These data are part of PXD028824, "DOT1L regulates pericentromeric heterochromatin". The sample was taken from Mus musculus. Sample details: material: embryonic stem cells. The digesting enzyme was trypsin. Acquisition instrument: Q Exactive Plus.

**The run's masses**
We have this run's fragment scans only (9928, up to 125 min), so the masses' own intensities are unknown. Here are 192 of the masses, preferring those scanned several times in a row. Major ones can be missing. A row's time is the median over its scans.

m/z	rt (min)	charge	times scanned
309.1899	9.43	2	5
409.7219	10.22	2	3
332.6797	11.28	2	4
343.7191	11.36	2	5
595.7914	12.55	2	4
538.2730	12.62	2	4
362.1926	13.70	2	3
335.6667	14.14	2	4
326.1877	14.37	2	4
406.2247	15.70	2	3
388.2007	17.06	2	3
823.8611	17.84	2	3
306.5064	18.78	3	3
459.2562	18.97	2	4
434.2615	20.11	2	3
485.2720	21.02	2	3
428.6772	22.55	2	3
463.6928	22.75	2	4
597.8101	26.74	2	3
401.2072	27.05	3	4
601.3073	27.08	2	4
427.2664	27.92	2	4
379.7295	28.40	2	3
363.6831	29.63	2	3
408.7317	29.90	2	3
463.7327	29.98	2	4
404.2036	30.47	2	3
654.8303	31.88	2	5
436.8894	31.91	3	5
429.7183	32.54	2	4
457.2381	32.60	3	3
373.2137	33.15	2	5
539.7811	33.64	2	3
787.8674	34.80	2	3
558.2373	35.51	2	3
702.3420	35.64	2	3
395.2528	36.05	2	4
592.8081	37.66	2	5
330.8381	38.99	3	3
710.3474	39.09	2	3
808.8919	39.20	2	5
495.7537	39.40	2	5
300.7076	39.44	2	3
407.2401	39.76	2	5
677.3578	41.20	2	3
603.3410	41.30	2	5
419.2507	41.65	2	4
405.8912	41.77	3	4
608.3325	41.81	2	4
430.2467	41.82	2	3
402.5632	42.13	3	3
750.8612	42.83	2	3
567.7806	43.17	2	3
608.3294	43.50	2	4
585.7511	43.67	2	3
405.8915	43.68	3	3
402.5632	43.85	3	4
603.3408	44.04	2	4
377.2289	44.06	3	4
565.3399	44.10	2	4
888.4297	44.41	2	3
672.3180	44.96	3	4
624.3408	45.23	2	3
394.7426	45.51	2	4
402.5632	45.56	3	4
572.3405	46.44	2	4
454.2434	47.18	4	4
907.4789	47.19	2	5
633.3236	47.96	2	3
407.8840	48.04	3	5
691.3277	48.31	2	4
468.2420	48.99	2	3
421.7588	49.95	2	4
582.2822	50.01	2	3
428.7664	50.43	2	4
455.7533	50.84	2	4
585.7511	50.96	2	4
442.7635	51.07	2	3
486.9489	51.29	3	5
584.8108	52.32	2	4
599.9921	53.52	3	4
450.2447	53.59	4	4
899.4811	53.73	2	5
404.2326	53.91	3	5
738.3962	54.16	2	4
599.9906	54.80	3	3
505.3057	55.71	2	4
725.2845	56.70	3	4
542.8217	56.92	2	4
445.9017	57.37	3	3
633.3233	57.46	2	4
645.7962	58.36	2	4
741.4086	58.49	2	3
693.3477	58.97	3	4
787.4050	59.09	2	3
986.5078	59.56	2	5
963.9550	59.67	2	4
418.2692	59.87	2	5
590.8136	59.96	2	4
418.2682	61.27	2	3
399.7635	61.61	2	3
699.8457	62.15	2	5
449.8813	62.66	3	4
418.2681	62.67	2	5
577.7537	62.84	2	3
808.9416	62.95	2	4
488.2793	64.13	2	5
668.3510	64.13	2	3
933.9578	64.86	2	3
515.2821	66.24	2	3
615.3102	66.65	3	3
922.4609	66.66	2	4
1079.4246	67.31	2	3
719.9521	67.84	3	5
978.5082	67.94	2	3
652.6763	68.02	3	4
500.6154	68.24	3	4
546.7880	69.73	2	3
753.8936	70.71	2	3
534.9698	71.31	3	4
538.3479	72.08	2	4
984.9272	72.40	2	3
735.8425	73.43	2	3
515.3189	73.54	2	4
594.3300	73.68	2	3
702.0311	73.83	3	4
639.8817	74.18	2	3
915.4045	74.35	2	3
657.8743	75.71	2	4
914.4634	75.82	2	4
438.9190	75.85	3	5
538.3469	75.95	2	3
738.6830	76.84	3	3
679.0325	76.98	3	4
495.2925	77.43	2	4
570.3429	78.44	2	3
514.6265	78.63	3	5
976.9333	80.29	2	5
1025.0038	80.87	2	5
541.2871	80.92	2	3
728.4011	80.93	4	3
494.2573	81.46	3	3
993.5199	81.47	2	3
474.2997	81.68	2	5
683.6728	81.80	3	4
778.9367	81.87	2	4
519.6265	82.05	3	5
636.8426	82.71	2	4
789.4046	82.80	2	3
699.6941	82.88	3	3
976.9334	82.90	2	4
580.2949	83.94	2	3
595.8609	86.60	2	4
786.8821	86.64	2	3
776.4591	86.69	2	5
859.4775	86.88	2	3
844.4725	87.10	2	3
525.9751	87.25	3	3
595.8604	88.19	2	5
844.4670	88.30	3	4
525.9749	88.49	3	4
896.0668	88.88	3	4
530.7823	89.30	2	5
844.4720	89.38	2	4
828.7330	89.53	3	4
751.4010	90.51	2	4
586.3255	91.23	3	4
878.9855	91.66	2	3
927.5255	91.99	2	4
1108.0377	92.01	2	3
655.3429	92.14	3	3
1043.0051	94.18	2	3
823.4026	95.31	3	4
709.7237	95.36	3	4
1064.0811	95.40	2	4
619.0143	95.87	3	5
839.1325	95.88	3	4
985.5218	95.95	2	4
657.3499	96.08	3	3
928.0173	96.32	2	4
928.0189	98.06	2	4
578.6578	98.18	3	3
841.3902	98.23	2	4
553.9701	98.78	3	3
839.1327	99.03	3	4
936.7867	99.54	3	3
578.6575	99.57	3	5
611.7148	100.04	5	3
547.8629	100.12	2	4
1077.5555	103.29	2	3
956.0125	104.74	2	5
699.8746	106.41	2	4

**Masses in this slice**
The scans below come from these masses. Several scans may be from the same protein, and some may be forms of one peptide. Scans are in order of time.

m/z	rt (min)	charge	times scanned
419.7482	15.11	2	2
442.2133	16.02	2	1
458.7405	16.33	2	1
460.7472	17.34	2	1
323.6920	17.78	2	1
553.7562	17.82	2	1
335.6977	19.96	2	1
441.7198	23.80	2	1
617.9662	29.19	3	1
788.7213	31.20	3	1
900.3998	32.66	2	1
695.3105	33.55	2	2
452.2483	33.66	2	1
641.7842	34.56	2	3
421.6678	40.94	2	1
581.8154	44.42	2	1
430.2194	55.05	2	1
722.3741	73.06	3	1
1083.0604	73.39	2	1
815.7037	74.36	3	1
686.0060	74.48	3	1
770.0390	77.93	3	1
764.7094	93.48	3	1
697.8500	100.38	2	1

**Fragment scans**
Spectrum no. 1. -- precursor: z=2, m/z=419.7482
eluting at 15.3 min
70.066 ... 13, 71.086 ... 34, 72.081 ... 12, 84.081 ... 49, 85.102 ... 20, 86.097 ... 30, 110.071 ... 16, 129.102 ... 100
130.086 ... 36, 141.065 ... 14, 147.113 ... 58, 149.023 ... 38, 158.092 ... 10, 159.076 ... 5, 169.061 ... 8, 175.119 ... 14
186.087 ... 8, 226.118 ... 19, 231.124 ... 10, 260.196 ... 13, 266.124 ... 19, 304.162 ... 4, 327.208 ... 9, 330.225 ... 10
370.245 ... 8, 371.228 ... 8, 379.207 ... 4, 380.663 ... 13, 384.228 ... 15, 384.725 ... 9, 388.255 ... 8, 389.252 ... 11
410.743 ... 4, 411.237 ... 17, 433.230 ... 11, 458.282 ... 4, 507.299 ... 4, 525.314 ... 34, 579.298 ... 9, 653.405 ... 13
Match: ANKHQIK, probability 99%
From: Large ribosomal subunit protein uL23 (Rpl23a, P62751)
Fragment annotation: 84.081 [immonium K-NH3] | 86.097 [immonium L/I] | 110.071 [immonium H] | 129.102 [y1-H2O] | 130.086 [y1-NH3] | 147.113 [y1] | 158.092 [a2] | 169.061 [b2-NH3] | 186.087 [b2] | 260.196 [y2] | 266.124 [HQ internal] | 327.208 [y5 2+] | 370.245 [y3-H2O] | 371.228 [y3-NH3] | 379.207 [HQI internal] | 384.228 [y6 2+] | 388.255 [y3] | 410.743 [prec-H2O 2+] | 411.237 [prec-NH3 2+] | 433.230 [b4-H2O] | 507.299 [y4-H2O] | 525.314 [y4] | 579.298 [b5] | 653.405 [y5]

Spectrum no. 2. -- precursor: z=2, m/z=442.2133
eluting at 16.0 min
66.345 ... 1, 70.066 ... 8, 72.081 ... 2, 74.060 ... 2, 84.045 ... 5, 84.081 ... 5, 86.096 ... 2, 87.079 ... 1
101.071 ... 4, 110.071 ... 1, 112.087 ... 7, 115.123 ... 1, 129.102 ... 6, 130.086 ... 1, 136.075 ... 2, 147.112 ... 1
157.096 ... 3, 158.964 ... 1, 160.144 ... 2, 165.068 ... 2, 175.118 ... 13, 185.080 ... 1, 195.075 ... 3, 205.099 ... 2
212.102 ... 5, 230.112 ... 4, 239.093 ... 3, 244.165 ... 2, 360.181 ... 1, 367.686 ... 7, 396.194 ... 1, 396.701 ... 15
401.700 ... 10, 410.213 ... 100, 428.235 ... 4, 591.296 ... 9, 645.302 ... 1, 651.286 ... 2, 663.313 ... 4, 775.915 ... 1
Match: unidentified

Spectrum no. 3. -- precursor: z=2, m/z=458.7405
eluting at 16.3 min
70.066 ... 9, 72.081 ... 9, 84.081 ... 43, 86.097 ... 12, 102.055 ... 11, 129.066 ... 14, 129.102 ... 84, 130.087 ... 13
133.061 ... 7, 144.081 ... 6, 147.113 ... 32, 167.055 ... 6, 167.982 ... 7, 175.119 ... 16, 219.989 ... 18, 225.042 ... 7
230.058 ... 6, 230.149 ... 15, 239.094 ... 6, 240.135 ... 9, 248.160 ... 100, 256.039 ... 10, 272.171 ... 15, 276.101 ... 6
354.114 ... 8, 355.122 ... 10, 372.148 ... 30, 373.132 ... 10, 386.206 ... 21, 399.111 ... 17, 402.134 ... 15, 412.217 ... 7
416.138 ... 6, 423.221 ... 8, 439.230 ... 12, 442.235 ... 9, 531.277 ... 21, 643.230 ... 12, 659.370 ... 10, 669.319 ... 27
Match: AGEKAPDTK, probability 99%
From: Large ribosomal subunit protein eL6 (Rpl6, P47911)
Fragment annotation: 70.066 [immonium P] | 84.081 [immonium K-NH3] | 102.055 [immonium E] | 129.066 [b2] | 129.102 [y1-H2O] | 130.087 [y1-NH3] | 147.113 [y1] | 230.149 [y2-H2O] | 248.160 [y2] | 386.206 [b4] | 412.217 [KAPD internal] | 423.221 [y8 2+] | 439.230 [b5-H2O] | 531.277 [y5] | 659.370 [y6] | 669.319 [b7]

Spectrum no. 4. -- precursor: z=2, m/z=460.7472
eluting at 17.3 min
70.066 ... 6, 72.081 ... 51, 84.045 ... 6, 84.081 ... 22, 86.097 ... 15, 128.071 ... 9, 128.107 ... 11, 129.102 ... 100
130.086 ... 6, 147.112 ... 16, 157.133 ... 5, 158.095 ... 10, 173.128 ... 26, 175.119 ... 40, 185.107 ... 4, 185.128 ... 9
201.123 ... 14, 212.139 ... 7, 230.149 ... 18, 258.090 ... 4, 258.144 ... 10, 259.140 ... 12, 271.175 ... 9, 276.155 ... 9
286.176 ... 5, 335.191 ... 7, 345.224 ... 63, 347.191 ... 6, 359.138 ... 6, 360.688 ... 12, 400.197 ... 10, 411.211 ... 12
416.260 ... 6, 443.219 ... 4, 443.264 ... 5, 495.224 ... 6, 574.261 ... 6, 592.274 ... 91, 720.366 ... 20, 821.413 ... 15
Match: VTKPC[Carbamidomethyl]TSK, probability 99%
From: Midkine (Mdk, P12025)
Fragment annotation: 70.066 [immonium P] | 72.081 [immonium V] | 84.081 [immonium K-NH3] | 129.102 [y1-H2O] | 130.086 [y1-NH3] | 147.112 [y1] | 173.128 [a2] | 201.123 [b2] | 212.139 [TK-H2O internal] | 230.149 [TK internal] | 258.090 [PC[Carbamidomethyl] internal] | 335.191 [y3] | 359.138 [PC[Carbamidomethyl]T internal] | 360.688 [y6 2+] | 411.211 [y7 2+] | 495.224 [y4] | 574.261 [y5-H2O] | 592.274 [y5] | 720.366 [y6] | 821.413 [y7]

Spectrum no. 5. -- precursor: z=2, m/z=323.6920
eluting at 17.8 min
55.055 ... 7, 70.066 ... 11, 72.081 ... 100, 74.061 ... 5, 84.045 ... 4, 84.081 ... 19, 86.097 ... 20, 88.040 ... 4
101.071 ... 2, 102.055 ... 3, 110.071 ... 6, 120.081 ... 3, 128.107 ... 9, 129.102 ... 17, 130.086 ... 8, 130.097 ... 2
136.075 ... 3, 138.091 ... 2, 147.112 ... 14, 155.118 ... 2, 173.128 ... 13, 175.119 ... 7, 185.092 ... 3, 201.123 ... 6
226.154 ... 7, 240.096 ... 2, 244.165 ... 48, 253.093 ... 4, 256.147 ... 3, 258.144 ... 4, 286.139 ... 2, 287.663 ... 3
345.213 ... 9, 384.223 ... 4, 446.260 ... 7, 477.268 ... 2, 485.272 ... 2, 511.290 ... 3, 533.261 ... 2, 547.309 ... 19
Match: none found

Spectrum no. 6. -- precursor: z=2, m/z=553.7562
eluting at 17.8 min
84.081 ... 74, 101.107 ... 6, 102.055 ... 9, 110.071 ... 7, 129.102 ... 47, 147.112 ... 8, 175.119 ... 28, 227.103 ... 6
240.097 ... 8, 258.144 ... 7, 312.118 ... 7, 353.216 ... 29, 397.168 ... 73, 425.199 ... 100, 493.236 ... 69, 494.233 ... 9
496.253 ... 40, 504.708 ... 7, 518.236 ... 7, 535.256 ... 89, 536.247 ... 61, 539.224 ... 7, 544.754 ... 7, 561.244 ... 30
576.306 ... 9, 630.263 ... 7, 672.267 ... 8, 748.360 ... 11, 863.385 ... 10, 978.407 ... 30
Match: KDDGDSAVGSR, probability 90%
From: Enhancer of mRNA-decapping protein 4 (Edc4, Q3UJB9)
Fragment annotation: 84.081 [immonium K-NH3] | 101.107 [a1] | 175.119 [y1] | 227.103 [b2-NH3] | 544.754 [prec-H2O 2+] | 576.306 [y6] | 748.360 [y8] | 863.385 [y9] | 978.407 [y10]

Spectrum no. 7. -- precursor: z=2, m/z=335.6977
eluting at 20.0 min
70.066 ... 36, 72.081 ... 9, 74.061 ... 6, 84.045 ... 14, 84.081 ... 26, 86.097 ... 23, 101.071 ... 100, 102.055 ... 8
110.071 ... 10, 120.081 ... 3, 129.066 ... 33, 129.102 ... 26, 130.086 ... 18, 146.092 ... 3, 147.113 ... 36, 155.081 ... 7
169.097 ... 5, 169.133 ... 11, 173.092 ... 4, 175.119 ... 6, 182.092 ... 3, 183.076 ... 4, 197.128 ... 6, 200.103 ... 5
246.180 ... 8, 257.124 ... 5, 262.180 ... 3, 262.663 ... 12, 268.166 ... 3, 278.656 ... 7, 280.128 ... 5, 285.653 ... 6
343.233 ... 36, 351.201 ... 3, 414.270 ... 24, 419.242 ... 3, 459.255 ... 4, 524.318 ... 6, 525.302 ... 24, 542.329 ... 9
Match: GAQAPVK, probability 98%
From: Large ribosomal subunit protein eL29 (Rpl29, P47915)
Fragment annotation: 70.066 [immonium P] | 72.081 [immonium V] | 84.045 [immonium Q-NH3] | 84.081 [immonium K-NH3] | 101.071 [a2] | 129.066 [b2] | 129.102 [y1-H2O] | 130.086 [y1-NH3] | 147.113 [y1] | 169.097 [AP internal] | 169.133 [PV-CO internal] | 197.128 [PV internal] | 200.103 [AQ internal] | 246.180 [y2] | 257.124 [b3] | 268.166 [APV internal] | 343.233 [y3] | 414.270 [y4] | 525.302 [y5-NH3] | 542.329 [y5]

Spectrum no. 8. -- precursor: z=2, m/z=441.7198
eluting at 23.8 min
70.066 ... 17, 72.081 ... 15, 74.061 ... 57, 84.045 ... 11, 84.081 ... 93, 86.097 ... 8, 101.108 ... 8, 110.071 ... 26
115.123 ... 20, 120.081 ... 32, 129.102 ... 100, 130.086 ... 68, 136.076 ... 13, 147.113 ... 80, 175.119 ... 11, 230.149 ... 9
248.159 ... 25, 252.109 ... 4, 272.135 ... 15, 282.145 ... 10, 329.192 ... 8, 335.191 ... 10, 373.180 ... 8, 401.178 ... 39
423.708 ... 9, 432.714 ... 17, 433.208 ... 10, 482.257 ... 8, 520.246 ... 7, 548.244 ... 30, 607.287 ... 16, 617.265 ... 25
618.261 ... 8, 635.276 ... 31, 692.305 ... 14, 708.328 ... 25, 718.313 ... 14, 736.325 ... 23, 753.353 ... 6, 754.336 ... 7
Match: RDEFSTK, probability 99%
From: F-box only protein 31 (Fbxo31, Q3TQF0)
Fragment annotation: 74.061 [immonium T] | 84.045 [immonium E-H2O] | 84.081 [immonium K-NH3] | 101.108 [immonium K] | 120.081 [immonium F] | 129.102 [y1-H2O] | 130.086 [y1-NH3] | 147.113 [y1] | 230.149 [y2-H2O] | 248.159 [y2] | 272.135 [b2] | 335.191 [y3] | 373.180 [a3] | 401.178 [b3] | 432.714 [prec-H2O 2+] | 433.208 [prec-NH3 2+] | 482.257 [y4] | 520.246 [a4] | 548.244 [b4] | 617.265 [b5-H2O] | 635.276 [b5] | 708.328 [y6-H2O] | 718.313 [b6-H2O] | 736.325 [b6]

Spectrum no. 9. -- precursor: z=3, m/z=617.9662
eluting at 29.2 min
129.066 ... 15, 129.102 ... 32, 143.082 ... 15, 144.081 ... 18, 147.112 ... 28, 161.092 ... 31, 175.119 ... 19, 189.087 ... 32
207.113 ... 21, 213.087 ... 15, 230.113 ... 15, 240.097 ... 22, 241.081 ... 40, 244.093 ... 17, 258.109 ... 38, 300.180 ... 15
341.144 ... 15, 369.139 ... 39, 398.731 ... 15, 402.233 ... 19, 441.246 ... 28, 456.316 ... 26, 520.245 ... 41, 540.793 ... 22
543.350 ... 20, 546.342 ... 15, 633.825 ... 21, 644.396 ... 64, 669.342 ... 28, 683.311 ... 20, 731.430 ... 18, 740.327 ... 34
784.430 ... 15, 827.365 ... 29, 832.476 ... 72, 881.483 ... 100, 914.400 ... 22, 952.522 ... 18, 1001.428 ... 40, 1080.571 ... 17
Match: QEQEAGEGAAPPREPSAK, probability 99%
From: F-box only protein 31 (Fbxo31, Q3TQF0)
Fragment annotation: 129.066 [AG internal] | 129.102 [y1-H2O] | 143.082 [AA internal] | 147.112 [y1] | 230.113 [a2] | 240.097 [b2-H2O] | 241.081 [b2-NH3] | 244.093 [GEG internal] | 258.109 [b2] | 369.139 [b3-NH3] | 402.233 [y4] | 441.246 [y8 2+] | 540.793 [y11 2+] | 633.825 [y13 2+] | 669.342 [y14 2+] | 784.430 [y7] | 881.483 [y8] | 952.522 [y9] | 1080.571 [y11]

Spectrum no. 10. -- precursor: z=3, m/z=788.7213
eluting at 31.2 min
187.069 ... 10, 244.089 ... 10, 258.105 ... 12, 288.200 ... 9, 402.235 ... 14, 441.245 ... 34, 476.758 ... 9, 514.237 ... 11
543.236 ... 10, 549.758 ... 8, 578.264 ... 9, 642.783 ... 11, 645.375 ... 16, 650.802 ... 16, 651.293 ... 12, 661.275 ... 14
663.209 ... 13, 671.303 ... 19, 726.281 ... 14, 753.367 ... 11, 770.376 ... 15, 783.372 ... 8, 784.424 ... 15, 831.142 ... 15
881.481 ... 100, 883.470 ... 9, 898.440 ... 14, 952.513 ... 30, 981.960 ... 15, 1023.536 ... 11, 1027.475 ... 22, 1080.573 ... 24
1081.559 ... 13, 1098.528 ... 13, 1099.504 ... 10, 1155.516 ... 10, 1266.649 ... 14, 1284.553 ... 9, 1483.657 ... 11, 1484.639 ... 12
Against scan 9, the neutral mass is about 512.27 Da heavier. Recurring here: scan 9's y4, y7, y8, y8 2+, y9 and y11. Moved by the same mass: that scan's b2 to 770.376 (b6 here).
Match: EQVRQEQEAGEGAAPPREPSAK, probability 99%
From: F-box only protein 31 (Fbxo31, Q3TQF0)
Fragment annotation: 187.069 [GE internal] | 244.089 [GEG internal] | 258.105 [b2] | 402.235 [y4] | 441.245 [y8 2+] | 476.758 [y9 2+] | 514.237 [b8 2+] | 549.758 [b9 2+] | 578.264 [b10 2+] | 642.783 [b11 2+] | 671.303 [b12 2+] | 753.367 [b6-NH3] | 770.376 [b6] | 784.424 [y7] | 881.481 [y8] | 898.440 [b7] | 952.513 [y9] | 981.960 [b18 2+] | 1023.536 [y10] | 1027.475 [b8] | 1080.573 [y11] | 1098.528 [b9] | 1155.516 [b10] | 1266.649 [y13] | 1284.553 [b11] | 1483.657 [b14]

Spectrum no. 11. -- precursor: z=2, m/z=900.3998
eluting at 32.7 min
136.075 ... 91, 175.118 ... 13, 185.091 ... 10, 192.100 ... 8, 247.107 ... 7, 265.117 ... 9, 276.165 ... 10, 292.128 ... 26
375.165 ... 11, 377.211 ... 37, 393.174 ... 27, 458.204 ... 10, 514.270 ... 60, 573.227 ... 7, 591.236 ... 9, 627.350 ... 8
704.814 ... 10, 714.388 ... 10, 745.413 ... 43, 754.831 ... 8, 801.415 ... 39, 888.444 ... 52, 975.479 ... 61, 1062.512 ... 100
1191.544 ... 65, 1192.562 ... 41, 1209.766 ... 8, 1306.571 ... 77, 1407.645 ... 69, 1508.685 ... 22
Match: AGYTTDESSSSSLHTTR, probability 90%
From: RNA-binding protein FXR2 (Fxr2, Q9WVR4)
Fragment annotation: 136.075 [immonium Y] | 175.118 [y1] | 247.107 [YT-H2O internal] | 265.117 [YT internal] | 276.165 [y2] | 292.128 [b3] | 375.165 [b4-H2O] | 377.211 [y3] | 393.174 [b4] | 514.270 [y4] | 591.236 [b6-H2O] | 627.350 [y5] | 714.388 [y6] | 754.831 [y14 2+] | 801.415 [y7] | 888.444 [y8] | 975.479 [y9] | 1062.512 [y10] | 1191.544 [y11] | 1306.571 [y12] | 1407.645 [y13] | 1508.685 [y14]

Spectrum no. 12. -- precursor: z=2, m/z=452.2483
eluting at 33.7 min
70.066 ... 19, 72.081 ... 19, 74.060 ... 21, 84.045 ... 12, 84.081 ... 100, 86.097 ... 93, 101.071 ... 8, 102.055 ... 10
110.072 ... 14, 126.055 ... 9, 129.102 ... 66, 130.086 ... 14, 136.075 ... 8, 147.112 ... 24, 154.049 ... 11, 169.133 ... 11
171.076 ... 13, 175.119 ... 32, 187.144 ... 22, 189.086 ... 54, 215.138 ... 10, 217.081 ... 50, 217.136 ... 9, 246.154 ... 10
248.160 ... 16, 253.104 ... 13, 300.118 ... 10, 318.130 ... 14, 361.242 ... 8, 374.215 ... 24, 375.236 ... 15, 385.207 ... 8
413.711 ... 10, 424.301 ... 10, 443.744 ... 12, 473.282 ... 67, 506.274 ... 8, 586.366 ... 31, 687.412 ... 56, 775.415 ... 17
Match: SETLVQAR, probability 99%
From: POU domain, class 5, transcription factor 1 (Pou5f1, P20263)
Fragment annotation: 72.081 [immonium V] | 74.060 [immonium T] | 84.045 [immonium E-H2O] | 86.097 [immonium L/I] | 101.071 [immonium Q] | 102.055 [immonium E] | 175.119 [y1] | 187.144 [TL-CO internal] | 189.086 [a2] | 215.138 [TL internal] | 217.081 [b2] | 246.154 [y2] | 300.118 [b3-H2O] | 318.130 [b3] | 374.215 [y3] | 473.282 [y4] | 586.366 [y5] | 687.412 [y6]

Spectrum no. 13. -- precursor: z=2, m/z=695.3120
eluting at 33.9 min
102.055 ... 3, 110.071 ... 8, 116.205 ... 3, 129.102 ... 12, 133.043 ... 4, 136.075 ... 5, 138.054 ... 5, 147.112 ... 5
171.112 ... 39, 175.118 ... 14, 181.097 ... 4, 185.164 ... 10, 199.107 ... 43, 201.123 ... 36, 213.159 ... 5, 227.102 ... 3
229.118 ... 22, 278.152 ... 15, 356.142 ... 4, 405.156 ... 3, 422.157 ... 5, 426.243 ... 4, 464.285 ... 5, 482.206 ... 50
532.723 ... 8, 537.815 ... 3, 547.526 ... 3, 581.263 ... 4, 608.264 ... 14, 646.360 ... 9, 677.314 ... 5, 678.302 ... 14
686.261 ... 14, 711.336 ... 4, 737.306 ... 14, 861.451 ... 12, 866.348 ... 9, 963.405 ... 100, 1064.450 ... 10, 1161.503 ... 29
Match: VEPTPEESQDMK, probability 99%
From: POU domain, class 5, transcription factor 1 (Pou5f1, P20263)
Fragment annotation: 102.055 [immonium E] | 129.102 [y1-H2O] | 147.112 [y1] | 171.112 [PT-CO internal] | 181.097 [PT-H2O internal] | 199.107 [PT internal] | 201.123 [a2] | 227.102 [EP internal] | 229.118 [b2] | 278.152 [y2] | 356.142 [PEE internal] | 482.206 [y8 2+] | 532.723 [y9 2+] | 581.263 [y10 2+] | 608.264 [y5] | 686.261 [PEESQD internal] | 737.306 [y6] | 866.348 [y7] | 963.405 [y8] | 1064.450 [y9] | 1161.503 [y10]

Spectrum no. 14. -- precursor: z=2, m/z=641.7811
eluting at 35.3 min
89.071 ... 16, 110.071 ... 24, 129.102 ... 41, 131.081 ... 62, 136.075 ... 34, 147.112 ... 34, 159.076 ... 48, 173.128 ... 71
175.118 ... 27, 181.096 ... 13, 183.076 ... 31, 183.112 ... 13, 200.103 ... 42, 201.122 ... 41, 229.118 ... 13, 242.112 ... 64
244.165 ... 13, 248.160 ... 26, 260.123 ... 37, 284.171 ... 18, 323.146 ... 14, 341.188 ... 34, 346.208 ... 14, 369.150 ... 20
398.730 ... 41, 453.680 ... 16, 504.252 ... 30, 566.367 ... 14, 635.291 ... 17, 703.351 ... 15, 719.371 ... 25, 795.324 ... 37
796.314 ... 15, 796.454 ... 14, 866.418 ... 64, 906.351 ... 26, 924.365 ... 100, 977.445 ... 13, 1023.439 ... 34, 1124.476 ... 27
Match: SATVEC[Carbamidomethyl]MYGHK, probability 99%
From: F-box only protein 31 (Fbxo31, Q3TQF0)
Fragment annotation: 110.071 [immonium H] | 129.102 [y1-H2O] | 131.081 [a2] | 136.075 [immonium Y] | 147.112 [y1] | 159.076 [b2] | 173.128 [TV-CO internal] | 183.112 [TV-H2O internal] | 201.122 [TV internal] | 229.118 [VE internal] | 242.112 [b3-H2O] | 260.123 [b3] | 284.171 [y2] | 341.188 [y3] | 453.680 [y7-H2O 2+] | 504.252 [y4] | 635.291 [y5] | 795.324 [y6] | 906.351 [y7-H2O] | 924.365 [y7] | 1023.439 [y8] | 1124.476 [y9]

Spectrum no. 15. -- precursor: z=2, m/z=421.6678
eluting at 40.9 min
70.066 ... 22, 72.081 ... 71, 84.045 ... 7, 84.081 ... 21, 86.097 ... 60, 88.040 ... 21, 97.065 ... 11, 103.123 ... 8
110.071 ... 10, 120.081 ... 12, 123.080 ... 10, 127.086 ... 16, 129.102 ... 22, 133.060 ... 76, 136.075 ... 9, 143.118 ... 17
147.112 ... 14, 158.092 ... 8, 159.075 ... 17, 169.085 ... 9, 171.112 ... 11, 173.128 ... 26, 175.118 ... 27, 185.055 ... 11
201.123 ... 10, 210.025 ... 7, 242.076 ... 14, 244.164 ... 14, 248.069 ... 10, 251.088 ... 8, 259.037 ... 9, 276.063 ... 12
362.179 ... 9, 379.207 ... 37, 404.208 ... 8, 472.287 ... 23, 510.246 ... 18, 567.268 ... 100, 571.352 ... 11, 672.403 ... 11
Match: DC[Carbamidomethyl]GMGFR, probability 95%
From: Midkine (Mdk, P12025)
Fragment annotation: 88.040 [a1] | 120.081 [immonium F] | 158.092 [y1-NH3] | 175.118 [y1] | 248.069 [a2] | 276.063 [b2] | 362.179 [y3-NH3] | 379.207 [y3] | 510.246 [y4] | 567.268 [y5]

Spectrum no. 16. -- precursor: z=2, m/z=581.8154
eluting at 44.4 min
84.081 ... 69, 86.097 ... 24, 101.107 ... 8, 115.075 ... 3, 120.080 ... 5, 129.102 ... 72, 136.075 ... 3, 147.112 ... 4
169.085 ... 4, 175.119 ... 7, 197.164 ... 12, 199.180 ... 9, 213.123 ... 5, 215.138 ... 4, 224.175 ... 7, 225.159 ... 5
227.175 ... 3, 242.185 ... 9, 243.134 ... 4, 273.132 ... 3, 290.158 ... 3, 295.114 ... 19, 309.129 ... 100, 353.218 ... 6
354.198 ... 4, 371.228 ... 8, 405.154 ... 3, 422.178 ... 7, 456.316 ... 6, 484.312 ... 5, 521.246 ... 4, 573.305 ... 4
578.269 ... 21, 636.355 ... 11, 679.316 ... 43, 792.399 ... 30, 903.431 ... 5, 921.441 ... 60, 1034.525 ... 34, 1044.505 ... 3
Match: KLEITGVSC[Carbamidomethyl]R, probability 99%
From: F-box only protein 31 (Fbxo31, Q3TQF0)
Fragment annotation: 84.081 [immonium K-NH3] | 86.097 [immonium L/I] | 101.107 [a1] | 175.119 [y1] | 215.138 [IT internal] | 224.175 [b2-H2O] | 225.159 [b2-NH3] | 242.185 [b2] | 243.134 [LE internal] | 353.218 [b3-H2O] | 354.198 [b3-NH3] | 371.228 [b3] | 405.154 [y3-NH3] | 422.178 [y3] | 456.316 [a4] | 484.312 [b4] | 521.246 [y4] | 573.305 [prec-NH3 2+] | 578.269 [y5] | 679.316 [y6] | 792.399 [y7] | 903.431 [y8-H2O] | 921.441 [y8] | 1034.525 [y9]

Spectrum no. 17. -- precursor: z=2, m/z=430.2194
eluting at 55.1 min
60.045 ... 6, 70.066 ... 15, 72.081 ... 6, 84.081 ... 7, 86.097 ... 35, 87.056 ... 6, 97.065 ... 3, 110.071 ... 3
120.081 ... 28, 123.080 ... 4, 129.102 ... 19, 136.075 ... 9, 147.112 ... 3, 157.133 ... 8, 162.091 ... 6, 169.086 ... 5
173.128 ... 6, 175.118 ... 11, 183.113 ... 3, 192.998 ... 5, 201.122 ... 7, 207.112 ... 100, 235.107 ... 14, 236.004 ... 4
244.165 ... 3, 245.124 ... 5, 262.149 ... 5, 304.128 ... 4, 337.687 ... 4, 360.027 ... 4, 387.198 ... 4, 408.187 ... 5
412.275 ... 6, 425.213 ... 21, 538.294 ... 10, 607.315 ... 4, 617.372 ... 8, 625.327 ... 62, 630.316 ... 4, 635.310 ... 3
Match: SFSLYSR, probability 99%
From: F-box only protein 31 (Fbxo31, Q3TQF0) (or a close relative)
Fragment annotation: 60.045 [a1] | 86.097 [immonium L/I] | 120.081 [immonium F] | 136.075 [immonium Y] | 173.128 [SL-CO internal] | 175.118 [y1] | 183.113 [SL-H2O internal] | 201.122 [SL internal] | 207.112 [a2] | 235.107 [b2] | 245.124 [y2-NH3] | 262.149 [y2] | 304.128 [b3-H2O] | 408.187 [y3-NH3] | 425.213 [y3] | 538.294 [y4] | 607.315 [y5-H2O] | 625.327 [y5]

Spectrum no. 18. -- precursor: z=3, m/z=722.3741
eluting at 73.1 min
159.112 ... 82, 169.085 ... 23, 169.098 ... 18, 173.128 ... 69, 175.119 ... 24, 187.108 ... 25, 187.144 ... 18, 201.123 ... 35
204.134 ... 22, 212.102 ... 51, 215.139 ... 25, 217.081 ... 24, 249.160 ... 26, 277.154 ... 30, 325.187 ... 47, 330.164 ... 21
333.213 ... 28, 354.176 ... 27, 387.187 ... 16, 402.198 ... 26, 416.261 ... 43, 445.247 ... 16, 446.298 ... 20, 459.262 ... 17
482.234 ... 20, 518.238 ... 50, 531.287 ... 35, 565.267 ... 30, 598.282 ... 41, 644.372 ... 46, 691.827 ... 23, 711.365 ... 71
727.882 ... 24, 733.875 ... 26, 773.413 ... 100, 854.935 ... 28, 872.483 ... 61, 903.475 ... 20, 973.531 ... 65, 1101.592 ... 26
Match: ITGDPNIPAGQQTVEIDLQR, probability 90%
From: F-box only protein 31 (Fbxo31, Q3TQF0)
Fragment annotation: 169.098 [PA internal] | 173.128 [TV-CO internal] | 175.119 [y1] | 187.144 [a2] | 201.123 [TV internal] | 212.102 [PN internal] | 215.139 [b2] | 325.187 [PNI internal] | 330.164 [TVE internal] | 354.176 [PAGQ internal] | 387.187 [b4] | 416.261 [y3] | 482.234 [PAGQQ internal] | 531.287 [y4] | 598.282 [b6] | 644.372 [y5] | 711.365 [b7] | 727.882 [y13 2+] | 773.413 [y6] | 872.483 [y7] | 973.531 [y8] | 1101.592 [y9]

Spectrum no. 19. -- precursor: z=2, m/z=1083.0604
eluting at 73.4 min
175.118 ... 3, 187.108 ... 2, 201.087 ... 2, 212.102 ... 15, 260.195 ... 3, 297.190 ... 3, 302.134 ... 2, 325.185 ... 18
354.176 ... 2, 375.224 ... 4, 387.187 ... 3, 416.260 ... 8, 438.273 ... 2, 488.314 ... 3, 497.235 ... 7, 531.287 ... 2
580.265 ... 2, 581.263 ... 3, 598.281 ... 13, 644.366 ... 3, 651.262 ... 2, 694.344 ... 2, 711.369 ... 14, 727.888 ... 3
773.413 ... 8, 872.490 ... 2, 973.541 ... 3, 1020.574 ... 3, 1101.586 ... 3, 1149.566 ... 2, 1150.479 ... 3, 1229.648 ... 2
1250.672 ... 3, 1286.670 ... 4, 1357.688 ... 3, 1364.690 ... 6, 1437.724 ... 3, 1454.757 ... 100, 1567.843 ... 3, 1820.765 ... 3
The same neutral mass as scan 18, in a different charge state and at about the same time. Shared peaks include scan 18's y3, y4, y5, y6, y7, y8, y9 and y13 2+.
Match: ITGDPNIPAGQQTVEIDLQR, probability 99%
From: F-box only protein 31 (Fbxo31, Q3TQF0)
Fragment annotation: 175.118 [y1] | 212.102 [PN internal] | 325.185 [PNI internal] | 354.176 [PAGQ internal] | 387.187 [b4] | 416.260 [y3] | 531.287 [y4] | 580.265 [b6-H2O] | 581.263 [b6-NH3] | 598.281 [b6] | 644.366 [y5] | 694.344 [b7-NH3] | 711.369 [b7] | 727.888 [y13 2+] | 773.413 [y6] | 872.490 [y7] | 973.541 [y8] | 1101.586 [y9] | 1229.648 [y10] | 1286.670 [y11] | 1357.688 [y12] | 1437.724 [y13-NH3] | 1454.757 [y13] | 1567.843 [y14]

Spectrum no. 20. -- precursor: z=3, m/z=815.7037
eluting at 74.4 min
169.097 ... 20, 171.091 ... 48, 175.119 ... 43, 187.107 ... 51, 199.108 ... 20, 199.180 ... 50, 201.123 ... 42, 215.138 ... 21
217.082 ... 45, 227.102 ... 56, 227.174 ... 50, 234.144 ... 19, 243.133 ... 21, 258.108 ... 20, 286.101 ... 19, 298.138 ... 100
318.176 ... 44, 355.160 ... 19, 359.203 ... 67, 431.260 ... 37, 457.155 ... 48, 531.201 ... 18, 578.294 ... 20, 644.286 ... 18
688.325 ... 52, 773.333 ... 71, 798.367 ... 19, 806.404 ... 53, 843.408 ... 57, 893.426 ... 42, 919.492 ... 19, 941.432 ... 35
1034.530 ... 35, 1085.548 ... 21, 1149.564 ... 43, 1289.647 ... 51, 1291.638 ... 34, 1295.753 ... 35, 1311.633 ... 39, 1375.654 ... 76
Match: IESDAQEPAEPEDDLDIM[Oxidation]LGNK, probability 99%
From: Eukaryotic translation initiation factor 2 subunit 2 (Eif2s2, Q99L45)
Fragment annotation: 215.138 [a2] | 243.133 [b2] | 298.138 [EPA internal] | 318.176 [y3] | 355.160 [QEP internal] | 431.260 [y4] | 457.155 [PEDD internal] | 578.294 [y5] | 644.286 [b6] | 688.325 [y12 2+] | 773.333 [b7] | 806.404 [y7] | 919.492 [y8] | 941.432 [b9] | 1034.530 [y9] | 1085.548 [y10-CH4SO] | 1149.564 [y10] | 1375.654 [y12]

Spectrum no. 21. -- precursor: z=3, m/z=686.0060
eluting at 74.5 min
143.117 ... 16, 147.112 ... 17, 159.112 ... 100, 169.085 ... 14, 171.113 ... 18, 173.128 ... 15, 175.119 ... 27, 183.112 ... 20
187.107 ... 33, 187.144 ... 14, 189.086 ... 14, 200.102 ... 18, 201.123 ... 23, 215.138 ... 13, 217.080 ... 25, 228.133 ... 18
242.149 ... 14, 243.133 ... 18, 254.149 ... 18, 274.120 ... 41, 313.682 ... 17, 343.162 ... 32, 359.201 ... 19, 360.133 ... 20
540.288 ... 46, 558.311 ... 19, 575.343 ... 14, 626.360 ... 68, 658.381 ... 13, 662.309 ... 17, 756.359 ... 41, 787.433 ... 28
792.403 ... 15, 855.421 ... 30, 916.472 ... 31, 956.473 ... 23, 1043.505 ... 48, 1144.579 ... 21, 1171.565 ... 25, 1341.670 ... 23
Match: LC[Carbamidomethyl]AQLEGLQSTVTDHVER, probability 99%
From: Enhancer of mRNA-decapping protein 4 (Edc4, Q3UJB9)
Fragment annotation: 175.119 [y1] | 274.120 [b2] | 360.133 [C[Carbamidomethyl]AQ internal] | 540.288 [y4] | 756.359 [y6] | 792.403 [y14 2+] | 855.421 [y7] | 956.473 [y8] | 1043.505 [y9] | 1171.565 [y10] | 1341.670 [y12]

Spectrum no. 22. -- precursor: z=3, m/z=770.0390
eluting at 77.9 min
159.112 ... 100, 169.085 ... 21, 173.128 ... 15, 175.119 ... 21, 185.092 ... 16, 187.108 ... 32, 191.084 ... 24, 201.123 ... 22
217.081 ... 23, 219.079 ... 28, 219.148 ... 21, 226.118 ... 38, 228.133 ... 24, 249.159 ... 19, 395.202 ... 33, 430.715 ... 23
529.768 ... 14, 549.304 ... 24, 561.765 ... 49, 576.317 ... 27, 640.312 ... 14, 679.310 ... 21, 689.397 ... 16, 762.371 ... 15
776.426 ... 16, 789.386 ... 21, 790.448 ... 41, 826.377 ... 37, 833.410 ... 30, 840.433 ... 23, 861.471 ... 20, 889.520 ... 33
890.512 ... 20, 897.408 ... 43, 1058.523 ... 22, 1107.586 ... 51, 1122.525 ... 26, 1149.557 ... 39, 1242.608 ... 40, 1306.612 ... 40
Match: VQATFQNAAAPSPQAFDEM[Oxidation]LR, probability 90%
From: F-box only protein 31 (Fbxo31, Q3TQF0)
Fragment annotation: 175.119 [y1] | 228.133 [b2] | 529.768 [y9-CH4SO 2+] | 561.765 [y9 2+] | 679.310 [y5] | 789.386 [b7] | 826.377 [y6] | 833.410 [y7-CH4SO] | 897.408 [y7] | 1058.523 [y9-CH4SO] | 1122.525 [y9] | 1242.608 [y11-CH4SO] | 1306.612 [y11]

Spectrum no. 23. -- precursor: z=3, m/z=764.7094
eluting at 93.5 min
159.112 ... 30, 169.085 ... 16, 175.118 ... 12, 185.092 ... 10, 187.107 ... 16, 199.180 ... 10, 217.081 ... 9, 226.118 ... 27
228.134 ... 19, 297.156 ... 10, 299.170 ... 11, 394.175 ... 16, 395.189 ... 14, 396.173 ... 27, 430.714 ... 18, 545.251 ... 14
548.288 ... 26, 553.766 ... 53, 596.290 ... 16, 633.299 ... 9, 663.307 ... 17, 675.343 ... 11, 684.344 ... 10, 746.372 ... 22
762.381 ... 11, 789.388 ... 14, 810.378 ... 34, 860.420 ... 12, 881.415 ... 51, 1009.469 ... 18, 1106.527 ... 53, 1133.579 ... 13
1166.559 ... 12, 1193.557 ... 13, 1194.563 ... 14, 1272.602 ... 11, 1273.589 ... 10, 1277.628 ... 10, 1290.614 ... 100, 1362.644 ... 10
Relative to scan 22, the neutral mass is about 15.99 Da lighter. Shared peaks include that scan's b2, b7 and y1. Shifted by that mass, divided by the ion's charge: scan 22's y5 to 663.307, y6 to 810.378, y7 to 881.415, y9 to 1106.527, y9 2+ to 553.766.
Match: VQATFQNAAAPSPQAFDEMLR, probability 99%
From: F-box only protein 31 (Fbxo31, Q3TQF0)
Fragment annotation: 175.118 [y1] | 185.092 [PS internal] | 226.118 [PQ internal] | 228.134 [b2] | 297.156 [PQA internal] | 299.170 [b3] | 545.251 [y9-NH3 2+] | 548.288 [y4] | 553.766 [y9 2+] | 663.307 [y5] | 675.343 [b6] | 789.388 [b7] | 810.378 [y6] | 860.420 [b8] | 881.415 [y7] | 1009.469 [y8] | 1106.527 [y9] | 1193.557 [y10] | 1194.563 [y10 13C] | 1272.602 [y11-H2O] | 1273.589 [y11-NH3] | 1290.614 [y11]

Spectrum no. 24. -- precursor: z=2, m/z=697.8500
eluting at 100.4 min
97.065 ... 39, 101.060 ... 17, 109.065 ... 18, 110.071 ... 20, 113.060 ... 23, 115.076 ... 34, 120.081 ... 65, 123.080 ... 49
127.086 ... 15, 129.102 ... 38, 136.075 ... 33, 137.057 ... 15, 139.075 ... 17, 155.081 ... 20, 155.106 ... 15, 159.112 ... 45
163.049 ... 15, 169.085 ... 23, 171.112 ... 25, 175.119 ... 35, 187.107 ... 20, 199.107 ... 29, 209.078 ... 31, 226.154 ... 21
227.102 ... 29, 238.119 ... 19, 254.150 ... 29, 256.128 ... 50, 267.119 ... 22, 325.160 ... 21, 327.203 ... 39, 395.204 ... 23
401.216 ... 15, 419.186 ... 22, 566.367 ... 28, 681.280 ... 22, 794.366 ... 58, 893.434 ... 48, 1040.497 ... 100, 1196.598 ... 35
Match: TPGVFVLFDEDR, probability 99%
From: F-box only protein 31 (Fbxo31, Q3TQF0)
Fragment annotation: 120.081 [immonium F] | 127.086 [PG-CO internal] | 155.081 [PG internal] | 171.112 [a2] | 175.119 [y1] | 199.107 [b2] | 238.119 [b3-H2O] | 254.150 [PGV internal] | 256.128 [b3] | 401.216 [PGVF internal] | 419.186 [y3] | 681.280 [y5] | 794.366 [y6] | 893.434 [y7] | 1040.497 [y8] | 1196.598 [y10]

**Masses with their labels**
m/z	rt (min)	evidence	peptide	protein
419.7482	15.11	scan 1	ANKHQIK	Rpl23a
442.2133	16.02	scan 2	unassigned	-
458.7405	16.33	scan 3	AGEKAPDTK	Rpl6
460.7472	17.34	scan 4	VTKPC[Carbamidomethyl]TSK	Mdk
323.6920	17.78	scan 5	unassigned	-
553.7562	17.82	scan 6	KDDGDSAVGSR	Edc4
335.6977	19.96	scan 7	GAQAPVK	Rpl29
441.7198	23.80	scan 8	RDEFSTK	Fbxo31
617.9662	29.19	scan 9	QEQEAGEGAAPPREPSAK	Fbxo31
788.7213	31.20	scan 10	EQVRQEQEAGEGAAPPREPSAK	Fbxo31
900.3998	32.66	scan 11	AGYTTDESSSSSLHTTR	Fxr2
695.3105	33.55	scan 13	VEPTPEESQDMK	Pou5f1
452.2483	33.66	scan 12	SETLVQAR	Pou5f1
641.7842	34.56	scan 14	SATVEC[Carbamidomethyl]MYGHK	Fbxo31
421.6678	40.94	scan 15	DC[Carbamidomethyl]GMGFR	Mdk
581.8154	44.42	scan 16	KLEITGVSC[Carbamidomethyl]R	Fbxo31
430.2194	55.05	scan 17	SFSLYSR	Fbxo31 (or a close relative)
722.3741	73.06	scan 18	ITGDPNIPAGQQTVEIDLQR	Fbxo31
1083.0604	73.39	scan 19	ITGDPNIPAGQQTVEIDLQR	Fbxo31
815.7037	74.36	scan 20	IESDAQEPAEPEDDLDIM[Oxidation]LGNK	Eif2s2
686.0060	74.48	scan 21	LC[Carbamidomethyl]AQLEGLQSTVTDHVER	Edc4
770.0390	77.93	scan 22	VQATFQNAAAPSPQAFDEM[Oxidation]LR	Fbxo31
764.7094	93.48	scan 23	VQATFQNAAAPSPQAFDEMLR	Fbxo31
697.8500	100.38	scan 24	TPGVFVLFDEDR	Fbxo31

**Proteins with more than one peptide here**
- Scans 4 and 15: 2 peptides of Midkine (Mdk, P12025). These scans cover residues 48-54 and 119-126 of its 140 residues.
- Scans 6 and 21: 2 peptides of Enhancer of mRNA-decapping protein 4 (Edc4, Q3UJB9). These scans cover residues 932-942 and 980-997 of its 1406 residues.
- Scans 8, 9, 10, 14, 16, 17, 18, 19, 22, 23 and 24: 9 peptides of F-box only protein 31 (Fbxo31, Q3TQF0). These scans cover residues 109-118, 187-197, 209-215, 317-336, 361-382, 452-463 and 473-500 of its 507 residues. 1 of the peptides could also come from a close relative.
- Scans 12 and 13: 2 peptides of POU domain, class 5, transcription factor 1 (Pou5f1, P20263). These scans cover residues 122-133 and 216-223 of its 352 residues.